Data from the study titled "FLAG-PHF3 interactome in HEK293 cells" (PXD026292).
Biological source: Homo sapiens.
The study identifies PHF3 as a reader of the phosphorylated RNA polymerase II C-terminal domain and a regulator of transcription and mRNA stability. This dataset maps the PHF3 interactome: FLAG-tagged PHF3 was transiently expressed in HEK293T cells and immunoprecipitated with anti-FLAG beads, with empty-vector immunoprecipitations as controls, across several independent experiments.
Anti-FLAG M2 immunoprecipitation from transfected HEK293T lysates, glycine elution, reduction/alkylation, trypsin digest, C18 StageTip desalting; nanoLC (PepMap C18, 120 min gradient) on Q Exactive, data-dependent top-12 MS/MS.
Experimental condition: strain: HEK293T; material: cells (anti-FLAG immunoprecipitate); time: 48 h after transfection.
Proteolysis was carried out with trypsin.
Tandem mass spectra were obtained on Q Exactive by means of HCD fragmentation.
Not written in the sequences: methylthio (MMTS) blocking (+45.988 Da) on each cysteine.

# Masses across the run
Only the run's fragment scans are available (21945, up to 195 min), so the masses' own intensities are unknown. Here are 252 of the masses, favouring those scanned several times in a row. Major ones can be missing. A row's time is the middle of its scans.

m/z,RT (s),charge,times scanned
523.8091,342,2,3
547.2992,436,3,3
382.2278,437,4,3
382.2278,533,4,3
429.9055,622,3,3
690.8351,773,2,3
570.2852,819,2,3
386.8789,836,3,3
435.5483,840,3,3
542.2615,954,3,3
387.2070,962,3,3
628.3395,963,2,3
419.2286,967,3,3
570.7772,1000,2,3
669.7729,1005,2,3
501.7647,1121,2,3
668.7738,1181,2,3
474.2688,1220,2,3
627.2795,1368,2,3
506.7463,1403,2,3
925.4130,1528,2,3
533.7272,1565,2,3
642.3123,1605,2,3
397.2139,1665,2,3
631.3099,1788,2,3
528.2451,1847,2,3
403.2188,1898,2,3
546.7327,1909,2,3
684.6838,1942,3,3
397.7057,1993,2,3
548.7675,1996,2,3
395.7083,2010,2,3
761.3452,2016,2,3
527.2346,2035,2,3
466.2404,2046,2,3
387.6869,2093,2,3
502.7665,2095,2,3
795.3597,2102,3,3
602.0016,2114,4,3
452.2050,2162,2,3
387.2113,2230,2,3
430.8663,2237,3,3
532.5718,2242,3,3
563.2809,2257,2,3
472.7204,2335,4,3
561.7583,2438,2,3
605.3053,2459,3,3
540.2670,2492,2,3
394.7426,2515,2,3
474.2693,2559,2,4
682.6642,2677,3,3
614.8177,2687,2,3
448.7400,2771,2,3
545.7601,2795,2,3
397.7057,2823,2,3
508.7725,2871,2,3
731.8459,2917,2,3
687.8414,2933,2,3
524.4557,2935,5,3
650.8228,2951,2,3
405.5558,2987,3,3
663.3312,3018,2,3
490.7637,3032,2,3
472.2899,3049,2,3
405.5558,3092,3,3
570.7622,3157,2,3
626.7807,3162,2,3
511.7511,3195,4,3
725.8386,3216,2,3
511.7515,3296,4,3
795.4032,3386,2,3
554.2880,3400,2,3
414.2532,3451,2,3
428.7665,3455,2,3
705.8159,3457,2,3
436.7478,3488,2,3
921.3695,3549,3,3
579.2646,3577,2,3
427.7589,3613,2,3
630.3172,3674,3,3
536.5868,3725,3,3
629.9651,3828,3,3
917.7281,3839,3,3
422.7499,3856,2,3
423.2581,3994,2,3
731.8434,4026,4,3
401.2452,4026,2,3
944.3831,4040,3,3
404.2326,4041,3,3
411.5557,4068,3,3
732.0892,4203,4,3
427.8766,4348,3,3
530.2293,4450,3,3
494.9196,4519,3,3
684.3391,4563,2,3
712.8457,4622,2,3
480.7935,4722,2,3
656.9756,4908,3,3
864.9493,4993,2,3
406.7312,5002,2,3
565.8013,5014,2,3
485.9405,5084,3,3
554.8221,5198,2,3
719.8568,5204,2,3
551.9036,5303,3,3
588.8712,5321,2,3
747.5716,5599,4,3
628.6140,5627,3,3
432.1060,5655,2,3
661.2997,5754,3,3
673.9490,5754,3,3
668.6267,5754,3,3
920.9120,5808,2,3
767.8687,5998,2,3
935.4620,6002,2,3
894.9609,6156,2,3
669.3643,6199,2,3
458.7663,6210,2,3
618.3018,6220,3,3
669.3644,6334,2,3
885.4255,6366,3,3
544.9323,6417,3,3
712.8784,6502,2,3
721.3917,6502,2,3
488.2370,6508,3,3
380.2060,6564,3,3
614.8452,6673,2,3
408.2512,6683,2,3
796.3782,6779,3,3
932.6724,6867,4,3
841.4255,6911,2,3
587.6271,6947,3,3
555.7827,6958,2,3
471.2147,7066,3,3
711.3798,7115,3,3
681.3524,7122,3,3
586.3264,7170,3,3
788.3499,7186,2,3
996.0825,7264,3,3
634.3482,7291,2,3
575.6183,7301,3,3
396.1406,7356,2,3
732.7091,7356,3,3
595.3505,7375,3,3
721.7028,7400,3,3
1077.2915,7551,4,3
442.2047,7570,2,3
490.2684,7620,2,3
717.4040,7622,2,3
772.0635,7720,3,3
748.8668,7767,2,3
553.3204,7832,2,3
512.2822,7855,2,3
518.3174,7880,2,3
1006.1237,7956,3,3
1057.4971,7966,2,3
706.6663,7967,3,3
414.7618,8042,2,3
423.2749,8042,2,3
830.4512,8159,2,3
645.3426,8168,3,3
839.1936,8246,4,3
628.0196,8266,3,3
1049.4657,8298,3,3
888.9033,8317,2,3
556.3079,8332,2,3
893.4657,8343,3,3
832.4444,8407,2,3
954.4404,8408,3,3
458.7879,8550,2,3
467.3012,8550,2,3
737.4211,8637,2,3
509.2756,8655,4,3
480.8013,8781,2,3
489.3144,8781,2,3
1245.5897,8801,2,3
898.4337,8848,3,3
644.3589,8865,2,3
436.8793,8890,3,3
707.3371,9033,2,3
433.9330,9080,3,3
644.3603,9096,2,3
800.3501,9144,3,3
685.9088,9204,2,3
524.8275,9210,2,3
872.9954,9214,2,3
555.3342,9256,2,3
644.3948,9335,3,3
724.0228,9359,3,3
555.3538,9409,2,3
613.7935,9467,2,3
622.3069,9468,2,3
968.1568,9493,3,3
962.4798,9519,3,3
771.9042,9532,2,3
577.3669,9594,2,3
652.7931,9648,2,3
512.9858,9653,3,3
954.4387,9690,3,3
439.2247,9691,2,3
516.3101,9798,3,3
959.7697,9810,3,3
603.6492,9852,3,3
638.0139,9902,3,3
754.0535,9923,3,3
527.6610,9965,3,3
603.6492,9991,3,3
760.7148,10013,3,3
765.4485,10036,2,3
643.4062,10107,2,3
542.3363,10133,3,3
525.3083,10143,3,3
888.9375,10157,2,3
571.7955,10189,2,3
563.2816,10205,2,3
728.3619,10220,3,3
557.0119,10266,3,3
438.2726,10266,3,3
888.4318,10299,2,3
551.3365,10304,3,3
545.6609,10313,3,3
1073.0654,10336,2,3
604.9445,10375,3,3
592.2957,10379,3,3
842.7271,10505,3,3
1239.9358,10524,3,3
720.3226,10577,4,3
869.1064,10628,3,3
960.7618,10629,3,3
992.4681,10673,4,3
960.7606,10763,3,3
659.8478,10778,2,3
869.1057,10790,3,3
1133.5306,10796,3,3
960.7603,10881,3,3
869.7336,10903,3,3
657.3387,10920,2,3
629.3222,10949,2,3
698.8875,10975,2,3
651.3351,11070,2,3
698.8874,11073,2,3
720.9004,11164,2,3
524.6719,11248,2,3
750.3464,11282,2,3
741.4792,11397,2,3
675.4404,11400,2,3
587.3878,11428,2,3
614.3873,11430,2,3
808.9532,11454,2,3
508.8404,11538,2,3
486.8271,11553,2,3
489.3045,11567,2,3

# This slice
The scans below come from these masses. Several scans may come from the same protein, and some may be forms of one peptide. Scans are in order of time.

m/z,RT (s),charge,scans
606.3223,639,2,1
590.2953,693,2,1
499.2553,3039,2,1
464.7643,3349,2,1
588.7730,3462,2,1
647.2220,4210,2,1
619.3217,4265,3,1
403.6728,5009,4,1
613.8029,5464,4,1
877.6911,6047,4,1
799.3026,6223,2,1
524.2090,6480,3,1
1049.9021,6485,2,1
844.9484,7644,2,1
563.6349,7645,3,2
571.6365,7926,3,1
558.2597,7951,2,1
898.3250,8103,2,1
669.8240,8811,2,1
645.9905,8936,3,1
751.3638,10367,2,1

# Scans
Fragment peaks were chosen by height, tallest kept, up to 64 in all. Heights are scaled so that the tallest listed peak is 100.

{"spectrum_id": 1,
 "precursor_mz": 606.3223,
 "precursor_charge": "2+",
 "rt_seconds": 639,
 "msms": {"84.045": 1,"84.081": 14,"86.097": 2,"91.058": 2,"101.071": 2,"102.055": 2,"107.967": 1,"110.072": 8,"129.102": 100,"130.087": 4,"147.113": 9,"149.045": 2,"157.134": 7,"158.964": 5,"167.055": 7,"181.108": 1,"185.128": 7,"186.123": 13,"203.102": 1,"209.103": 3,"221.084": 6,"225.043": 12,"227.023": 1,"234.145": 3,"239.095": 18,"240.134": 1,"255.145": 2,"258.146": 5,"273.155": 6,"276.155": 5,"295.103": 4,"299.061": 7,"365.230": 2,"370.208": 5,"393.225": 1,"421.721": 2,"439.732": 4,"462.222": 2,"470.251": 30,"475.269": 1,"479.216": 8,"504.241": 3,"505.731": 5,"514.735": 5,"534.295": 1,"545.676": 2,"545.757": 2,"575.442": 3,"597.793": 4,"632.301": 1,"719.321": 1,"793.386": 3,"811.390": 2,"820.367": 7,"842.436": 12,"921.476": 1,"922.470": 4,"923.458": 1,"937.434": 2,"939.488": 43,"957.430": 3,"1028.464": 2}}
Peptide call: SGKPPLQNNEK [99%]
From: ATP-binding cassette sub-family D member 3 (ABCD3, P28288)
Ion assignments:
mz,ion
147.113,y1
276.155,y2
504.241,y4
632.301,y5
842.436,y7
421.721,y7^2+
939.488,y8
470.251,y8^2+
534.295,y9^2+
273.155,b3
370.208,b4
129.102,y1-18
130.087,y1-17
258.146,y2-18
921.476,y8-18
922.470,y8-17
255.145,b3-18
84.045,immonium E-18
84.081,immonium K-17
86.097,immonium L/I
101.071,immonium Q
102.055,immonium E

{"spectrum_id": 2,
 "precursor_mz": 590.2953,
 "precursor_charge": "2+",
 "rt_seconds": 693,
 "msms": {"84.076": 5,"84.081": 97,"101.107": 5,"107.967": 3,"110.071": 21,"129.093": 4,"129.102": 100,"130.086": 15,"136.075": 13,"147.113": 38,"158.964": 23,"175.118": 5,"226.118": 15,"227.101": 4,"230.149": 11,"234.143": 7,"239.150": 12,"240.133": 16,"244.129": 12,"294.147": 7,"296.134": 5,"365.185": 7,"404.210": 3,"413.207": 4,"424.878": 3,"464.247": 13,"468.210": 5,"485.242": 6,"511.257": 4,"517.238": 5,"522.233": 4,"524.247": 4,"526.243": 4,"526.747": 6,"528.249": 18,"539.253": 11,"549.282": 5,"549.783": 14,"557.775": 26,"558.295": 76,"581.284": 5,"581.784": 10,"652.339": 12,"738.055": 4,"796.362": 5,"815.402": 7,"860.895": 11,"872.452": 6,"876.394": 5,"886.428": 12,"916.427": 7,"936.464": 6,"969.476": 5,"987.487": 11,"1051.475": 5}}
Peptide call: KDTGHIYAM[Oxidation]K [99%]
From: Serine/threonine-protein kinase 38-like (STK38L, Q9Y2H1)
Ion assignments:
mz,ion
147.113,y1
294.147,y2
365.185,y3
528.249,y4
936.464,y8
1051.475,y9
526.243,y9^2+
244.129,b2
539.253,b5
652.339,b6
815.402,b7
886.428,b8
517.238,b9^2+
129.102,y1-18
130.086,y1-17
230.149,y2-64
464.247,y4-64
987.487,y9-64
226.118,b2-18
227.101,b2-17
522.233,b5-17
969.476,b9-64
101.107,a1
511.257,a5
558.295,parent-64^2+
581.284,parent-18^2+
581.784,parent-17^2+
296.134,internal TGH
84.081,immonium K-17
110.071,immonium H
136.075,immonium Y

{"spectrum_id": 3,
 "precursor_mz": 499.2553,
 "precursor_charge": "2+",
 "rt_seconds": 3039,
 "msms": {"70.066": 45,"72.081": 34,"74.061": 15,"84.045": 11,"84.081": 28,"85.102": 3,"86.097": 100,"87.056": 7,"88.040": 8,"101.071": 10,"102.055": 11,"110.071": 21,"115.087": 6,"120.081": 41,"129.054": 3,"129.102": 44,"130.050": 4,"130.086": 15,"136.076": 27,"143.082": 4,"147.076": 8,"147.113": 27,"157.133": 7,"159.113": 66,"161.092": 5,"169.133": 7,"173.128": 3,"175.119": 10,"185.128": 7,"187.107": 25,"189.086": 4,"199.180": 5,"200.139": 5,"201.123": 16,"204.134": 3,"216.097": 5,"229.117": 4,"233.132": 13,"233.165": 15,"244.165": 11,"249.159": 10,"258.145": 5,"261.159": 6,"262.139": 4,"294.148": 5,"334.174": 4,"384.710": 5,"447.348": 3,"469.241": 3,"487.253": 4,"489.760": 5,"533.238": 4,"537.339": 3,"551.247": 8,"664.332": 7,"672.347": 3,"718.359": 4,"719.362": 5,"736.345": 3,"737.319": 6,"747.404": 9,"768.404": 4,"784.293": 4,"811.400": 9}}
Peptide call: SVFLEQM[Oxidation]K [99%]
From: eIF5-mimic protein 2 (BZW1, Q7L1Q6)
Ion assignments:
mz,ion
147.113,y1
294.148,y2
551.247,y4
664.332,y5
811.400,y6
187.107,b2
334.174,b3
129.102,y1-18
130.086,y1-17
487.253,y4-64
533.238,y4-18
747.404,y6-64
159.113,a2
233.165,internal FL-28
261.159,internal FL
72.081,immonium V
84.045,immonium E-18
84.081,immonium K-17
86.097,immonium L/I
101.071,immonium Q
102.055,immonium E
120.081,immonium F

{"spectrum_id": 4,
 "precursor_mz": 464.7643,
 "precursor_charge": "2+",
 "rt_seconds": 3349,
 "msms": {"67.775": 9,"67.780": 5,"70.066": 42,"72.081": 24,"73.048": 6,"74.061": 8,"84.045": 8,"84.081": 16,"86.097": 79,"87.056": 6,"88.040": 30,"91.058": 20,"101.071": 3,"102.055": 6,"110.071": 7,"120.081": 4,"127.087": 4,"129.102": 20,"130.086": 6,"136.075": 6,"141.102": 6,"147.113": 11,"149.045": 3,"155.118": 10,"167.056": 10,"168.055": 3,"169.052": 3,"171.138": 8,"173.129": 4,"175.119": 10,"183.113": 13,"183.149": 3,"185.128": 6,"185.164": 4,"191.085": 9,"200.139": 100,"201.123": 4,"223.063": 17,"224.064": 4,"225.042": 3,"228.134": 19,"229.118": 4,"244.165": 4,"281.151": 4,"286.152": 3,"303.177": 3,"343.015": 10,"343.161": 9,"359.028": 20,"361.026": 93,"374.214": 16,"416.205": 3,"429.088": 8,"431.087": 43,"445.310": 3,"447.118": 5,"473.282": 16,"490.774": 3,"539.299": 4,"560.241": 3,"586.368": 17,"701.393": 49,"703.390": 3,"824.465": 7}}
Peptide call: NIDLVAQR [99%]
From: Vesicle-associated membrane protein 7 (VAMP7, P51809)
Ion assignments:
mz,ion
175.119,y1
303.177,y2
374.214,y3
473.282,y4
586.368,y5
701.393,y6
228.134,b2
343.161,b3
286.152,y2-17
87.056,a1
200.139,a2
72.081,immonium V
84.045,immonium Q-17
86.097,immonium L/I
88.040,immonium D
101.071,immonium Q

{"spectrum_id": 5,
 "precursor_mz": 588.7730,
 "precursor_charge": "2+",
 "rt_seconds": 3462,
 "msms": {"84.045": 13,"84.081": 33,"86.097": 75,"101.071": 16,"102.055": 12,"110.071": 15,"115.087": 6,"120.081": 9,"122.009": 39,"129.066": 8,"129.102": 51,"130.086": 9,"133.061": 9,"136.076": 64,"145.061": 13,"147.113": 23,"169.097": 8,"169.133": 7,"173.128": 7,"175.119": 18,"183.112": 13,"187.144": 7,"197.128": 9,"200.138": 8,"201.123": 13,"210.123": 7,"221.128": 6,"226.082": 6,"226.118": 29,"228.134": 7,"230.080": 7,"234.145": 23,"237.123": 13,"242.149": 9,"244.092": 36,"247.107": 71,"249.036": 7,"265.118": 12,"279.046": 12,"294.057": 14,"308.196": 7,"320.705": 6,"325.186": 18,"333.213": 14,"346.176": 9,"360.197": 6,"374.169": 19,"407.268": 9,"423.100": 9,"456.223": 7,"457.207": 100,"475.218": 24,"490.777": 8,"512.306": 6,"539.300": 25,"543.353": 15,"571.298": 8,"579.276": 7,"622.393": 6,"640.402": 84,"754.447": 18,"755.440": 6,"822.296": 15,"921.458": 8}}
Peptide call: SGCENPPIVSK [99%]
From: TOX high mobility group box family member 4 (TOX4, O94842)
Ion assignments:
mz,ion
147.113,y1
234.145,y2
333.213,y3
543.353,y5
640.402,y6
320.705,y6^2+
754.447,y7
145.061,b2
294.057,b3
423.100,b4
129.102,y1-18
130.086,y1-17
622.393,y6-18
308.196,internal PPI
407.268,internal PPIV
84.045,immonium E-18
84.081,immonium K-17
86.097,immonium L/I
102.055,immonium E

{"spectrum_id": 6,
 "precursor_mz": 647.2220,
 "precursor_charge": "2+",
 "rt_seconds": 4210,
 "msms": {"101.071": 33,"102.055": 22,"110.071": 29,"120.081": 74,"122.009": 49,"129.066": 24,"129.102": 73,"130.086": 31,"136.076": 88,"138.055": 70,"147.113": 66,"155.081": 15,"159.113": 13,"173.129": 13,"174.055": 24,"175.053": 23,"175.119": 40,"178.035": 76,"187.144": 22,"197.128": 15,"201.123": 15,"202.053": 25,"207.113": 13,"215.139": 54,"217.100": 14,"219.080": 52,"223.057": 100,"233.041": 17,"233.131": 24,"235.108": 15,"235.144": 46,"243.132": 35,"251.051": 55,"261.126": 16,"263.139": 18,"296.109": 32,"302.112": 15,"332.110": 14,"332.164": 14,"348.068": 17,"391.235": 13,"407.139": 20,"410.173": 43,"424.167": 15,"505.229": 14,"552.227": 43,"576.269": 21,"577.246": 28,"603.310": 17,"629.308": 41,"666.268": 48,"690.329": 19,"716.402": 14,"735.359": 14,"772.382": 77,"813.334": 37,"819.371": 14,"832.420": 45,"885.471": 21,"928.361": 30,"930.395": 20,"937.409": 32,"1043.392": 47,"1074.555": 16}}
Peptide call: CTDDFNGAQCK [99%]
From: 26S proteasome regulatory subunit 6A (PSMC3, P17980)
Ion assignments:
mz,ion
147.113,y1
296.109,y2
424.167,y3
552.227,y5
666.268,y6
813.334,y7
928.361,y8
1043.392,y9
251.051,b2
129.102,y1-18
130.086,y1-17
407.139,y3-17
233.041,b2-18
348.068,b3-18
122.009,a1
223.057,a2
332.110,internal TDD
101.071,immonium Q
120.081,immonium F

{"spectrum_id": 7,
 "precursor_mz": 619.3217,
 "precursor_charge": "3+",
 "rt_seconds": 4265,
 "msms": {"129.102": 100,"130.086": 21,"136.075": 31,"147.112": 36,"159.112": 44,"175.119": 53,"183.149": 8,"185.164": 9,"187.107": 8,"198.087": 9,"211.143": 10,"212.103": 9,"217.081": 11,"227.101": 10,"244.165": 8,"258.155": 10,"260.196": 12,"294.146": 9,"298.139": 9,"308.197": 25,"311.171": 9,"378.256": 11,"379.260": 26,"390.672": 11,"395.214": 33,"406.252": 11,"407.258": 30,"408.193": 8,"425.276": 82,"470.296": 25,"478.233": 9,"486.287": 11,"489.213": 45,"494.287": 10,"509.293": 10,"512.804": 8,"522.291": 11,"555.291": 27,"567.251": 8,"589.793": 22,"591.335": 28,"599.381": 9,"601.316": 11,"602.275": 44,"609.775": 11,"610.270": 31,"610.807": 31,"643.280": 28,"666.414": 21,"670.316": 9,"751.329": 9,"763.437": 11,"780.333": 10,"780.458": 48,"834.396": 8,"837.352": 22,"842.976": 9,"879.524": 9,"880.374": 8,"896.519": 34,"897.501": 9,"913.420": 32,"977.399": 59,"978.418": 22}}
Peptide call: KEVIPVNVPEAQEEM[Oxidation]K [99%]
From: Bifunctional glutamate/proline--tRNA ligase (EPRS1, P07814)
Ion assignments:
mz,ion
147.112,y1
294.146,y2
212.103,y3^2+
751.329,y6
880.374,y7
489.213,y8^2+
470.296,b4
666.414,b6
780.458,b7
879.524,b8
129.102,y1-18
130.086,y1-17
913.420,y8-64
763.437,b7-17

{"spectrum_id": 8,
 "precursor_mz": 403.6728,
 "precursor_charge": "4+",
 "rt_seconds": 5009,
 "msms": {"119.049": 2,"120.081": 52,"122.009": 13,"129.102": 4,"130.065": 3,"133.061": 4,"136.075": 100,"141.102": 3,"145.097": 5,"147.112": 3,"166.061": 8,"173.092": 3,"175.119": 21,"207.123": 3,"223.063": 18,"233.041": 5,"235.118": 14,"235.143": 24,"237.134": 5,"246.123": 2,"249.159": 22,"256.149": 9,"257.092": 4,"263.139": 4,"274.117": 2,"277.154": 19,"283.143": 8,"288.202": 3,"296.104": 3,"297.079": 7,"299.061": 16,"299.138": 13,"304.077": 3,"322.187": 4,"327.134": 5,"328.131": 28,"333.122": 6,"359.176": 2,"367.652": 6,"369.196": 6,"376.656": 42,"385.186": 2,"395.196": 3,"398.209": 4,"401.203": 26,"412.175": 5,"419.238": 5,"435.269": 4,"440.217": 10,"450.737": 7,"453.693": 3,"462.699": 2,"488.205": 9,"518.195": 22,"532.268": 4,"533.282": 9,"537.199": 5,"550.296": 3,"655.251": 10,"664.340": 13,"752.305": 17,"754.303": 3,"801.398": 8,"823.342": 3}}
Peptide call: LYYVCTAPHCGHR [99%]
From: DNA-directed RNA polymerase II subunit RPB9 (POLR2I, P36954)
Ion assignments:
mz,ion
175.119,y1
369.196,y3
518.195,y4
655.251,y5
328.131,y5^2+
752.305,y6
376.656,y6^2+
823.342,y7
412.175,y7^2+
462.699,y8^2+
537.199,y9^2+
277.154,b2
440.217,b3
453.693,y8-18^2+
249.159,a2
145.097,internal TA-28
173.092,internal TA
207.123,internal PH-28
235.118,internal PH
235.143,internal YV-28
263.139,internal YV
299.138,internal YY-28
327.134,internal YY
136.075,immonium Y
Probable second peptide in the scan: FYVHNDIFR, 3+, precursor 404.20. Ions: y2 322.187, y3 435.269, y4 550.296, y5 664.340, y6 801.398

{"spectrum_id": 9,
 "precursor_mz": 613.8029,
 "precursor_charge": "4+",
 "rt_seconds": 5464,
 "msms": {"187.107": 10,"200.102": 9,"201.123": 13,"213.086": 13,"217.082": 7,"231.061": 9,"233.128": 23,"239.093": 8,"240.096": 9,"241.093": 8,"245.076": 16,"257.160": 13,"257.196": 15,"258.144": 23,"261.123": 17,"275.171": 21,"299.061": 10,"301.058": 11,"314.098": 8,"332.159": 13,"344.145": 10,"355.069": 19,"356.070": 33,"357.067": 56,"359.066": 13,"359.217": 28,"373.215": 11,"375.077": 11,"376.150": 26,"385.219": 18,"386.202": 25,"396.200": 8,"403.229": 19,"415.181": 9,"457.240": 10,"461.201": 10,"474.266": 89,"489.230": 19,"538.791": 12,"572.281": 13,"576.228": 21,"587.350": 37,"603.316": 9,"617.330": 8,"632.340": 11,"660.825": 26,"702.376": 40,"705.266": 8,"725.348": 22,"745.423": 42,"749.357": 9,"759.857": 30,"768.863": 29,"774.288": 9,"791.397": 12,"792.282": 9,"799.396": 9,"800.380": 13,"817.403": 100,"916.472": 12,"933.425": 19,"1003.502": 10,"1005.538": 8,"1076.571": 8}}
Peptide call: not identified

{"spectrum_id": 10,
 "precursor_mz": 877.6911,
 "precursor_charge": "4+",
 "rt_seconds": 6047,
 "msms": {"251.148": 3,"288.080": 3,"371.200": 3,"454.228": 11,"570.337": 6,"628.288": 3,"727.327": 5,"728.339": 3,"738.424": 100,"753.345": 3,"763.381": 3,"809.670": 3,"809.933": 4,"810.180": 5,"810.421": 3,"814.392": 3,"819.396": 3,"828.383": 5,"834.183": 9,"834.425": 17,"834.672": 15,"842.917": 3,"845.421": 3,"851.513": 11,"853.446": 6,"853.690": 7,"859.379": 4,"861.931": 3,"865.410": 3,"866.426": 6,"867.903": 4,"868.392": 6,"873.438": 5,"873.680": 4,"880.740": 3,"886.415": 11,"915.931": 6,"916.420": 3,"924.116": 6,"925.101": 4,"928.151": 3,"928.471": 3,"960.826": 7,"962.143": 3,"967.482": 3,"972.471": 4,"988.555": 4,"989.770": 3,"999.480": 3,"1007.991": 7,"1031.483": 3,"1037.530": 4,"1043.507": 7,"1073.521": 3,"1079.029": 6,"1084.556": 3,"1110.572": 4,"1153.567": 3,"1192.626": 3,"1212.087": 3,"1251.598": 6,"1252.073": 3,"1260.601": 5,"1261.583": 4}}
Peptide call: SSPQLDPLRKS[Phospho]PTM[Oxidation]EQAVQTASAHLPAPAAVGR [25%]; SS[Phospho]PQLDPLRKSPTM[Oxidation]EQAVQTASAHLPAPAAVGR [5%]; S[Phospho]SPQLDPLRKSPTM[Oxidation]EQAVQTASAHLPAPAAVGR [5%]; SSPQLDPLRKSPTM[Oxidation]EQAVQTAS[Phospho]AHLPAPAAVGR [5%]
The site of the modification is ambiguous.
From: Protein LSM14 homolog A (LSM14A, Q8ND56), if the peptide is right
Ion assignments (top candidate):
mz,ion
570.337,y6
738.424,y8
851.513,y9
988.555,y10
928.471,y26^3+
960.826,y27^3+
628.288,b6
1031.483,b18^2+
1260.601,b23^2+
886.415,b24^3+
924.116,b25^3+
1251.598,b23-18^2+
1252.073,b23-17^2+
873.438,parent-17^4+
251.148,internal HL
454.228,internal PQLD

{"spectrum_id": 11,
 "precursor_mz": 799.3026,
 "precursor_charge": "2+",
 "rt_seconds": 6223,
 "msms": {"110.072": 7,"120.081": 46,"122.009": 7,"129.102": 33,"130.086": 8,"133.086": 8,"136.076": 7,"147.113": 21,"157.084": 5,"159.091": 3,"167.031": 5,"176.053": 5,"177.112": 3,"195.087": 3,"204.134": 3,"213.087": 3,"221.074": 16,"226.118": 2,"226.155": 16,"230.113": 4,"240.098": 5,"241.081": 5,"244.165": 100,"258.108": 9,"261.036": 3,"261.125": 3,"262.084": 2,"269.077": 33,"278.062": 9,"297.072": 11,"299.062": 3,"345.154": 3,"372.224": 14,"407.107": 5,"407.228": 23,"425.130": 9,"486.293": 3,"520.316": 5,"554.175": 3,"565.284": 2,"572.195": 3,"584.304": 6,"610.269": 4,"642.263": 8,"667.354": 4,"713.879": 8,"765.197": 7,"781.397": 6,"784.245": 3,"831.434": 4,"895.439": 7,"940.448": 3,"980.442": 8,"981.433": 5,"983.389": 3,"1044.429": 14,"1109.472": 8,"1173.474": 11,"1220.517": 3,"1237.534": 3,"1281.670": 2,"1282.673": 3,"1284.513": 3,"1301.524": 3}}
Peptide call: FCQECNNM[Oxidation]LYPK [99%]
From: DNA-directed RNA polymerase II subunit RPB9 (POLR2I, P36954)
Ion assignments:
mz,ion
147.113,y1
244.165,y2
407.228,y3
520.316,y4
667.354,y5
781.397,y6
895.439,y7
1044.429,y8
1173.474,y9
1301.524,y10
297.072,b2
425.130,b3
554.175,b4
129.102,y1-18
130.086,y1-17
226.155,y2-18
831.434,y7-64
1109.472,y9-64
1237.534,y10-64
1284.513,y10-17
642.263,y10-18^2+
269.077,a2
230.113,internal QE-28
240.098,internal QE-18
258.108,internal QE
261.125,internal M[Oxidation]L
262.084,internal NM[Oxidation]
278.062,internal CQ
407.107,internal CQE
120.081,immonium F
136.076,immonium Y

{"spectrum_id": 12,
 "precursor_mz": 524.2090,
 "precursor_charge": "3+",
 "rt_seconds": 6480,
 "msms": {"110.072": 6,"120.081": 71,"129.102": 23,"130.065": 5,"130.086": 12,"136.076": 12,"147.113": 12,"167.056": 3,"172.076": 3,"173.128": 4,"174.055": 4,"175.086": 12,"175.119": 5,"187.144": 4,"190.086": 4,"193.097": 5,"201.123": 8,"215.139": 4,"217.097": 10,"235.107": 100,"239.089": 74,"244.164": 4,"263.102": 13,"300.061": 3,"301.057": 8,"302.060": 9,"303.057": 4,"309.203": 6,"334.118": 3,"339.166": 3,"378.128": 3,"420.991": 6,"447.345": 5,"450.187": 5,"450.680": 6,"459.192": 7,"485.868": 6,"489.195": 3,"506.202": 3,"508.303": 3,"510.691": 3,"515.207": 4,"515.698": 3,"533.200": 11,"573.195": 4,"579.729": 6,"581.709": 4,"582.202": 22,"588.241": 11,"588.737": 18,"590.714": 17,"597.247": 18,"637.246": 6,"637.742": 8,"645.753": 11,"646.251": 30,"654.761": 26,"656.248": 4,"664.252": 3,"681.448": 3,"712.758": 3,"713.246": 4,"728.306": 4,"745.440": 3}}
Peptide call: no peptide assigned

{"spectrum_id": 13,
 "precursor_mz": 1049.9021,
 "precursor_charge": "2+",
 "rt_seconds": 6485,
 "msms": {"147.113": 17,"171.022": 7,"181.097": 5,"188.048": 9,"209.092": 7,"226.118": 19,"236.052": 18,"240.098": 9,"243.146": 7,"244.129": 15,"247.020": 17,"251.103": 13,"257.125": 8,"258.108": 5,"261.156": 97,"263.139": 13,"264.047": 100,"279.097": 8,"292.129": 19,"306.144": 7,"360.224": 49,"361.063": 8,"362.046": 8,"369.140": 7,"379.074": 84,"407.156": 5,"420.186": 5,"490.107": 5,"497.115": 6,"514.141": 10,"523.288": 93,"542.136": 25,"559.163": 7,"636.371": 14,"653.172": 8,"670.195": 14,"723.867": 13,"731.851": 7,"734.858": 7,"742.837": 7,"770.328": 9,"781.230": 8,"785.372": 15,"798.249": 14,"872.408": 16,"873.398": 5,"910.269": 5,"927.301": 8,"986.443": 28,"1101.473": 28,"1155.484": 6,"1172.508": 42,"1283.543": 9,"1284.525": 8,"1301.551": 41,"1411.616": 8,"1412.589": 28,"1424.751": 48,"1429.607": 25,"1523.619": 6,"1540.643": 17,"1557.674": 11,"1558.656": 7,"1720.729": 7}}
Peptide call: NCDYQQEADNSCIYVNK [99%]
From: DNA-directed RNA polymerase II subunit RPB9 (POLR2I, P36954)
Ion assignments:
mz,ion
147.113,y1
261.156,y2
360.224,y3
523.288,y4
636.371,y5
785.372,y6
872.408,y7
986.443,y8
1101.473,y9
1172.508,y10
1301.551,y11
1429.607,y12
1557.674,y13
1720.729,y14
264.047,b2
379.074,b3
542.136,b4
670.195,b5
798.249,b6
927.301,b7
243.146,y2-18
244.129,y2-17
1155.484,y10-17
1283.543,y11-18
1284.525,y11-17
1412.589,y12-17
1540.643,y13-17
770.328,y13-18^2+
247.020,b2-17
361.063,b3-18
362.046,b3-17
653.172,b5-17
781.230,b6-17
910.269,b7-17
236.052,a2
514.141,a4
240.098,internal QE-18
251.103,internal DY-28
257.125,internal QQ
258.108,internal QE
263.139,internal YV
279.097,internal DY
292.129,internal YQ
407.156,internal DYQ
420.186,internal YQQ

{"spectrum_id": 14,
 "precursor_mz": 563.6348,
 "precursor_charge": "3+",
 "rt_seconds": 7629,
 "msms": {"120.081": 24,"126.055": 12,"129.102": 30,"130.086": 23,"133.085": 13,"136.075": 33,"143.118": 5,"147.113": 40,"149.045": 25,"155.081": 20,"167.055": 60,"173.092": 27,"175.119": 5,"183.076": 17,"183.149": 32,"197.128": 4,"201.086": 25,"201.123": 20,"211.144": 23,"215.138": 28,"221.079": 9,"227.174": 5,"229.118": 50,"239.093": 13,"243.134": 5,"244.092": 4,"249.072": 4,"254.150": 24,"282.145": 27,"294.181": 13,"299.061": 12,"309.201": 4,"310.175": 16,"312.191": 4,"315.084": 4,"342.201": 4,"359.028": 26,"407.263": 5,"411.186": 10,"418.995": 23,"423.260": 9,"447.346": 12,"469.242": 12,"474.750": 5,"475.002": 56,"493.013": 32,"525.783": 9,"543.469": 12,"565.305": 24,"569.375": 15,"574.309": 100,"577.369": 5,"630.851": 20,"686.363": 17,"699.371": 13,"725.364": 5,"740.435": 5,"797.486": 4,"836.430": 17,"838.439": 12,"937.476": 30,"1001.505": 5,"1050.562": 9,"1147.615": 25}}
Peptide call: EAVELPLTHFELYK [99%]
From: 26S proteasome regulatory subunit 6B (PSMC4, P43686)
Ion assignments:
mz,ion
147.113,y1
310.175,y2
423.260,y3
699.371,y5
836.430,y6
937.476,y7
469.242,y7^2+
1050.562,y8
525.783,y8^2+
1147.615,y9
574.309,y9^2+
630.851,y10^2+
201.086,b2
129.102,y1-18
130.086,y1-17
565.305,y9-18^2+
686.363,y11-18^2+
183.076,b2-18
282.145,b3-18
411.186,b4-18
173.092,a2
183.149,internal LP-28
197.128,internal LT-18
201.123,internal VE-28
211.144,internal LP
215.138,internal LT
229.118,internal VE
243.134,internal EL
294.181,internal PLT-18
312.191,internal PLT
342.201,internal VEL
725.364,internal PLTHFE
120.081,immonium F
136.075,immonium Y

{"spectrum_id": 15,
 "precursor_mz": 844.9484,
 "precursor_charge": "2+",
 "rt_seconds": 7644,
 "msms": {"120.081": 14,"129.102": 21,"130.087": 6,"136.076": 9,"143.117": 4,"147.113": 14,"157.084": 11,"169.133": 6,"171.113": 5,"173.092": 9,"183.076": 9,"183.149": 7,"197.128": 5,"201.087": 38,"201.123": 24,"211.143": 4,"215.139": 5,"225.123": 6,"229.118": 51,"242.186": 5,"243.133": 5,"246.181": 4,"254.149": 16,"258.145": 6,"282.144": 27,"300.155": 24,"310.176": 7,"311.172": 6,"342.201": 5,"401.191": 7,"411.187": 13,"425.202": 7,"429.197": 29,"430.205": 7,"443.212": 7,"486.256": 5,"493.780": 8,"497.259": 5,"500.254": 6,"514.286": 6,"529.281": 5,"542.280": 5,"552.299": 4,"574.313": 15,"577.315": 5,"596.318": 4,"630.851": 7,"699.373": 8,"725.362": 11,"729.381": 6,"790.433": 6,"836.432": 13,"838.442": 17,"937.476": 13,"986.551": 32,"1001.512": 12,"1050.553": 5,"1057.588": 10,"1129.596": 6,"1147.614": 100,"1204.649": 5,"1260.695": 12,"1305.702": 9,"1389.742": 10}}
Same neutral mass as scan 14, in a different charge state and at about the same time. Recurring here: that scan's y2, y5, y6, y7, y8, y9, y9^2+ and y10^2+.
Peptide call: EAVELPLTHFELYK [99%]
From: 26S proteasome regulatory subunit 6B (PSMC4, P43686)
Ion assignments:
mz,ion
147.113,y1
310.176,y2
552.299,y4
699.373,y5
836.432,y6
937.476,y7
1050.553,y8
1147.614,y9
574.313,y9^2+
1260.695,y10
630.851,y10^2+
1389.742,y11
201.087,b2
300.155,b3
429.197,b4
542.280,b5
129.102,y1-18
130.087,y1-17
1129.596,y9-18
183.076,b2-18
282.144,b3-18
411.187,b4-18
173.092,a2
514.286,a5
143.117,internal AV-28
171.113,internal AV
183.149,internal LP-28
197.128,internal LT-18
201.123,internal VE-28
211.143,internal LP
215.139,internal LT
225.123,internal EL-18
229.118,internal VE
243.133,internal EL
342.201,internal VEL
596.318,internal PLTHF
725.362,internal PLTHFE
120.081,immonium F
136.076,immonium Y

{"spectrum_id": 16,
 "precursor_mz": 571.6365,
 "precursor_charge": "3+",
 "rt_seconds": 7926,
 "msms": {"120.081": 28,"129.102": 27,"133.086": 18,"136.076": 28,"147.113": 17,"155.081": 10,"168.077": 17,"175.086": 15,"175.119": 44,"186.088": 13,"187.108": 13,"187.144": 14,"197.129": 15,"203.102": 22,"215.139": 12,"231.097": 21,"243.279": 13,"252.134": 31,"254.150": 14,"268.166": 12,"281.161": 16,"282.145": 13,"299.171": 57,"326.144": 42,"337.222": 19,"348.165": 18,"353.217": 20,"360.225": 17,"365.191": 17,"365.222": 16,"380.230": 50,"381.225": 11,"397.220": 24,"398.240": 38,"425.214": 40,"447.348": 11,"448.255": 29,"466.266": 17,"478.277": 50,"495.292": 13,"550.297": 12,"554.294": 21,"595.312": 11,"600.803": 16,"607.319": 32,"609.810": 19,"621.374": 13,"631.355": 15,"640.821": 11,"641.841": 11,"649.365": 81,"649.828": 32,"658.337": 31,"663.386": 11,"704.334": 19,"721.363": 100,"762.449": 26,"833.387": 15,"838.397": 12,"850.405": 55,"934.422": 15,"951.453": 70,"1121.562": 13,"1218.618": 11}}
Peptide call: QGIVPPGLTENELW[Trp->Kynurenin]R [90%]
From: Sideroflexin-1 (SFXN1, Q9H9B4)
Ion assignments:
mz,ion
175.119,y1
365.191,y2
478.277,y3
607.319,y4
721.363,y5
850.405,y6
951.453,y7
1121.562,y9
1218.618,y10
609.810,y10^2+
658.337,y11^2+
186.088,b2
299.171,b3
398.240,b4
495.292,b5
649.365,b7
762.449,b8
348.165,y2-17
704.334,y5-17
934.422,y7-17
600.803,y10-18^2+
649.828,y11-17^2+
168.077,b2-18
281.161,b3-18
282.145,b3-17
380.230,b4-18
631.355,b7-18
621.374,a7
155.081,internal PG
187.144,internal LT-28
197.129,internal VP
203.102,internal TE-28
215.139,internal LT
231.097,internal TE
252.134,internal PPG
268.166,internal PGL
466.266,internal PPGLT
595.312,internal PPGLTE

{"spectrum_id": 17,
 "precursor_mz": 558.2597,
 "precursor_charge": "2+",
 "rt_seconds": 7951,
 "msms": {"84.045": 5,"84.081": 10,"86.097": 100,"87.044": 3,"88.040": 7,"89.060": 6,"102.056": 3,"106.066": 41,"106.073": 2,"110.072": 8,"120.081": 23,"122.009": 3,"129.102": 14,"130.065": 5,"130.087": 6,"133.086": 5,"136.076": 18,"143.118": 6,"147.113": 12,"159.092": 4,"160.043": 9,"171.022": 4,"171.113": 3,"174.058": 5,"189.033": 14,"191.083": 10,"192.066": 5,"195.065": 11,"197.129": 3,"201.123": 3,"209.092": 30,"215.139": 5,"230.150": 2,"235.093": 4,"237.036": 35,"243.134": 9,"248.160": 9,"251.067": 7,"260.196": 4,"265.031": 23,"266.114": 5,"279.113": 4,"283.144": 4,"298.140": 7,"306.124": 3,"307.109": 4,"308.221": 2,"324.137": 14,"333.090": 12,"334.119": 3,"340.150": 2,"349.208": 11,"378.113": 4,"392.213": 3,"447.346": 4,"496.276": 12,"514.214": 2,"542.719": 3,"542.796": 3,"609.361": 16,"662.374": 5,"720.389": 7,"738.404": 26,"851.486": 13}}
Peptide call: DCIELFTTK [99%]
From: Ubiquitin carboxyl-terminal hydrolase 15 (USP15, Q9Y4E8)
Ion assignments:
mz,ion
147.113,y1
248.160,y2
349.208,y3
496.276,y4
609.361,y5
738.404,y6
851.486,y7
265.031,b2
378.113,b3
129.102,y1-18
130.087,y1-17
230.150,y2-18
720.389,y6-18
88.040,a1
237.036,a2
215.139,internal IE-28
243.134,internal IE
84.045,immonium E-18
84.081,immonium K-17
86.097,immonium L/I
102.056,immonium E
120.081,immonium F

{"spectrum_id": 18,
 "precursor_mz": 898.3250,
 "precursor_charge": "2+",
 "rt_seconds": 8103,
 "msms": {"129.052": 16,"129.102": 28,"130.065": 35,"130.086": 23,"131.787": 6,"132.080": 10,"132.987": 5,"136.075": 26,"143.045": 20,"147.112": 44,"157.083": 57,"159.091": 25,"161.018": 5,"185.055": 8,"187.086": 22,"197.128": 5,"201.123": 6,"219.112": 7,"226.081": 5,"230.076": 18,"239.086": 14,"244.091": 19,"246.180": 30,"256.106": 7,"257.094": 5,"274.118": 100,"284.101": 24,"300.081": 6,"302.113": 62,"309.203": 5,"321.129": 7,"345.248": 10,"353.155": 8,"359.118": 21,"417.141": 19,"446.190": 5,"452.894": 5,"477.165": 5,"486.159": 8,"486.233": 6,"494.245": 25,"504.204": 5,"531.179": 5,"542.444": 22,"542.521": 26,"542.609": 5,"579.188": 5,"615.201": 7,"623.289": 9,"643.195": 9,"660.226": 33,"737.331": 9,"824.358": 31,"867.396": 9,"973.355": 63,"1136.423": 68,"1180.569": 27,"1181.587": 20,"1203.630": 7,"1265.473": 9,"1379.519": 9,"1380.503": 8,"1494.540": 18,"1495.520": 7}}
Peptide call: DWDNEYCSNECVVK [99%]
From: TOX high mobility group box family member 4 (TOX4, O94842)
Ion assignments:
mz,ion
147.112,y1
246.180,y2
345.248,y3
494.245,y4
623.289,y5
737.331,y6
824.358,y7
973.355,y8
1136.423,y9
1265.473,y10
1379.519,y11
1494.540,y12
302.113,b2
417.141,b3
531.179,b4
660.226,b5
129.102,y1-18
130.086,y1-17
284.101,b2-18
643.195,b5-17
274.118,a2
226.081,internal NE-18
230.076,internal DN
244.091,internal NE
359.118,internal DNE
136.075,immonium Y
159.091,immonium W

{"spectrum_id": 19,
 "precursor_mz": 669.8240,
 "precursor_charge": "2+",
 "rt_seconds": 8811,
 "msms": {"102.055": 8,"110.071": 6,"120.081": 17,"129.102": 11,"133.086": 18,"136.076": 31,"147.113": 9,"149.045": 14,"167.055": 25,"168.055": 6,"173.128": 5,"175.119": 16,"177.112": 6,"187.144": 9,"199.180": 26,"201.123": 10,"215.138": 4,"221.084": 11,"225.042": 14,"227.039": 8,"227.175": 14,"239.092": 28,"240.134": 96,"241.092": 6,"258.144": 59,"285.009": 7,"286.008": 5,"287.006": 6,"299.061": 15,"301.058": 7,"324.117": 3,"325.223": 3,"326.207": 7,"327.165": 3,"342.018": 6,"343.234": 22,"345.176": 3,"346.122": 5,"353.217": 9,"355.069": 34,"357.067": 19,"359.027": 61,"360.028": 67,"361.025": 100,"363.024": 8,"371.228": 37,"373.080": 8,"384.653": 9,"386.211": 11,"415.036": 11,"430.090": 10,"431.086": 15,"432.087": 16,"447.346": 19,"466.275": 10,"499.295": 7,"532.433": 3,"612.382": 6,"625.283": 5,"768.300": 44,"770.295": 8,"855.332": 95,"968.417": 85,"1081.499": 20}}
Peptide call: GSIIISPCVVCR [99%]
From: DnaJ homolog subfamily A member 3, mitochondrial (DNAJA3, Q96EY1)
Ion assignments:
mz,ion
175.119,y1
324.117,y2
768.300,y6
384.653,y6^2+
855.332,y7
968.417,y8
1081.499,y9
258.144,b3
371.228,b4
240.134,b3-18
353.217,b4-18
343.234,a4
346.122,internal PCV

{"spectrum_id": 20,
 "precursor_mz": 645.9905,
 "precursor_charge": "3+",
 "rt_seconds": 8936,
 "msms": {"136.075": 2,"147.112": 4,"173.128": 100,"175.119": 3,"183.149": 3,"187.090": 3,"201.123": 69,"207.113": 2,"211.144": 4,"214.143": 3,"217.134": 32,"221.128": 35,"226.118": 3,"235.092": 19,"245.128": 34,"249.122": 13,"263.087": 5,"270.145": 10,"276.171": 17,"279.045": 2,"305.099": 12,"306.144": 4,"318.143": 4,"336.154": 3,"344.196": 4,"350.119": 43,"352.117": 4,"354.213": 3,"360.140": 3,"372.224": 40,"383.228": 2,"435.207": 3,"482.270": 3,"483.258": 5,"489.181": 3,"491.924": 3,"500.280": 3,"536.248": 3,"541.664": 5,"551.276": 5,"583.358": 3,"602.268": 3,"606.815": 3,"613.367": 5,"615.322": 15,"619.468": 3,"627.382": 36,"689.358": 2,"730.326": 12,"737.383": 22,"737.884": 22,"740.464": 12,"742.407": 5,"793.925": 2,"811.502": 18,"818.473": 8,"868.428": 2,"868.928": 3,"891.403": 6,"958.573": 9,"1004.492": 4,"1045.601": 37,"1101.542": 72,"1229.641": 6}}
Peptide call: SLCIPFKPLCELQPGAK [99%]
From: Bifunctional glutamate/proline--tRNA ligase (EPRS1, P07814)
Ion assignments:
mz,ion
147.112,y1
372.224,y4
500.280,y5
613.367,y6
742.407,y7
891.403,y8
1004.492,y9
1101.542,y10
551.276,y10^2+
1229.641,y11
615.322,y11^2+
737.383,y13^2+
793.925,y14^2+
868.428,y15^2+
201.123,b2
350.119,b3
354.213,y4-18
483.258,y5-17
606.815,y11-17^2+
173.128,a2
183.149,internal IP-28
211.144,internal IP
217.134,internal PF-28
226.118,internal QP
235.092,internal LC-28
245.128,internal PF
263.087,internal LC
276.171,internal FK
279.045,internal CE
360.140,internal CIP
489.181,internal PLCE
583.358,internal PFKPL
602.268,internal PLCEL
730.326,internal PLCELQ
737.884,y13^2+ isotope

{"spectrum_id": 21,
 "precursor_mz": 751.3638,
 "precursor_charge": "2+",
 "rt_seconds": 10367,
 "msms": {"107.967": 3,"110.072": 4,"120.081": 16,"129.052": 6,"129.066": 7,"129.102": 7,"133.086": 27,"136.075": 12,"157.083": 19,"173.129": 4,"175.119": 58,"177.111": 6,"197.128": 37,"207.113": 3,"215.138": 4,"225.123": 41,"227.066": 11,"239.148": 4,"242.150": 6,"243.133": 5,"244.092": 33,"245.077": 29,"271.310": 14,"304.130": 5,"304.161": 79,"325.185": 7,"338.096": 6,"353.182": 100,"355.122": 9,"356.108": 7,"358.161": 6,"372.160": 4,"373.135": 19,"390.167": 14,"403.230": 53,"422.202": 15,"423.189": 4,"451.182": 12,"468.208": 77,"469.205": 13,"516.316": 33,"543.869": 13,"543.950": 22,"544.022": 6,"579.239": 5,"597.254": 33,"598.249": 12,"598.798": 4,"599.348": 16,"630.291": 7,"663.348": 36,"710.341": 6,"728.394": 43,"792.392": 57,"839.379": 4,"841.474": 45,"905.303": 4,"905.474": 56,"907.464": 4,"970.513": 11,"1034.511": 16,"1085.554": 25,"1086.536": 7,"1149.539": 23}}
Peptide call: [Gln->pyro-Glu]-QLQDELEM[Oxidation]LVER [99%]
From: 26S proteasome non-ATPase regulatory subunit 2 (PSMD2, Q13200)
Ion assignments:
mz,ion
175.119,y1
304.161,y2
403.230,y3
516.316,y4
663.348,y5
792.392,y6
905.474,y7
1034.511,y8
1149.539,y9
225.123,b2
353.182,b3
468.208,b4
597.254,b5
710.341,b6
839.379,b7
599.348,y5-64
728.394,y6-64
841.474,y7-64
970.513,y8-64
207.113,b2-18
451.182,b4-17
579.239,b5-18
197.128,a2
325.185,a3
215.138,internal EL-28
227.066,internal DE-18
242.150,internal LQ
243.133,internal EL
244.092,internal QD
245.077,internal DE
355.122,internal QDE-18
358.161,internal DEL
372.160,internal LEM[Oxidation]-18
373.135,internal QDE
390.167,internal LEM[Oxidation]

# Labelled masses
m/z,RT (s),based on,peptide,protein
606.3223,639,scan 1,SGKPPLQNNEK,ABCD3
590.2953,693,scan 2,KDTGHIYAM[Oxidation]K,STK38L
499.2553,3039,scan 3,SVFLEQM[Oxidation]K,BZW1
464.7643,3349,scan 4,NIDLVAQR,VAMP7
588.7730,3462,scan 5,SGCENPPIVSK,TOX4
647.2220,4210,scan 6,CTDDFNGAQCK,PSMC3
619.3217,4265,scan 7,KEVIPVNVPEAQEEM[Oxidation]K,EPRS1
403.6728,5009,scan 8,LYYVCTAPHCGHR,POLR2I
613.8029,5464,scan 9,unassigned,-
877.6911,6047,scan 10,SSPQLDPLRKS[Phospho]PTM[Oxidation]EQAVQTASAHLPAPAAVGR (only a guess),"LSM14A, if the peptide is right"
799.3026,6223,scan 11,FCQECNNM[Oxidation]LYPK,POLR2I
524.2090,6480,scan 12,unassigned,-
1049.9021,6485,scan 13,NCDYQQEADNSCIYVNK,POLR2I
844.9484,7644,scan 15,EAVELPLTHFELYK,PSMC4
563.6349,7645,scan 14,EAVELPLTHFELYK,PSMC4
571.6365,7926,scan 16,QGIVPPGLTENELW[Trp->Kynurenin]R,SFXN1
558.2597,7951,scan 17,DCIELFTTK,USP15
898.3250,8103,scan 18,DWDNEYCSNECVVK,TOX4
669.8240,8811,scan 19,GSIIISPCVVCR,DNAJA3
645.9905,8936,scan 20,SLCIPFKPLCELQPGAK,EPRS1
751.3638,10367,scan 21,[Gln->pyro-Glu]-QLQDELEM[Oxidation]LVER,PSMD2

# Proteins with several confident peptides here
- Scans 5 and 18: 2 peptides of TOX high mobility group box family member 4 (TOX4, O94842). These scans cover residues 575-599 of its 621 residues.
- Scans 7 and 20: 2 peptides of Bifunctional glutamate/proline--tRNA ligase (EPRS1, P07814). These scans cover residues 513-528 and 1478-1494 of its 1512 residues.
- Scans 8, 11 and 13: 3 peptides of DNA-directed RNA polymerase II subunit RPB9 (POLR2I, P36954). These scans cover residues 16-27, 41-57 and 110-122 of its 125 residues.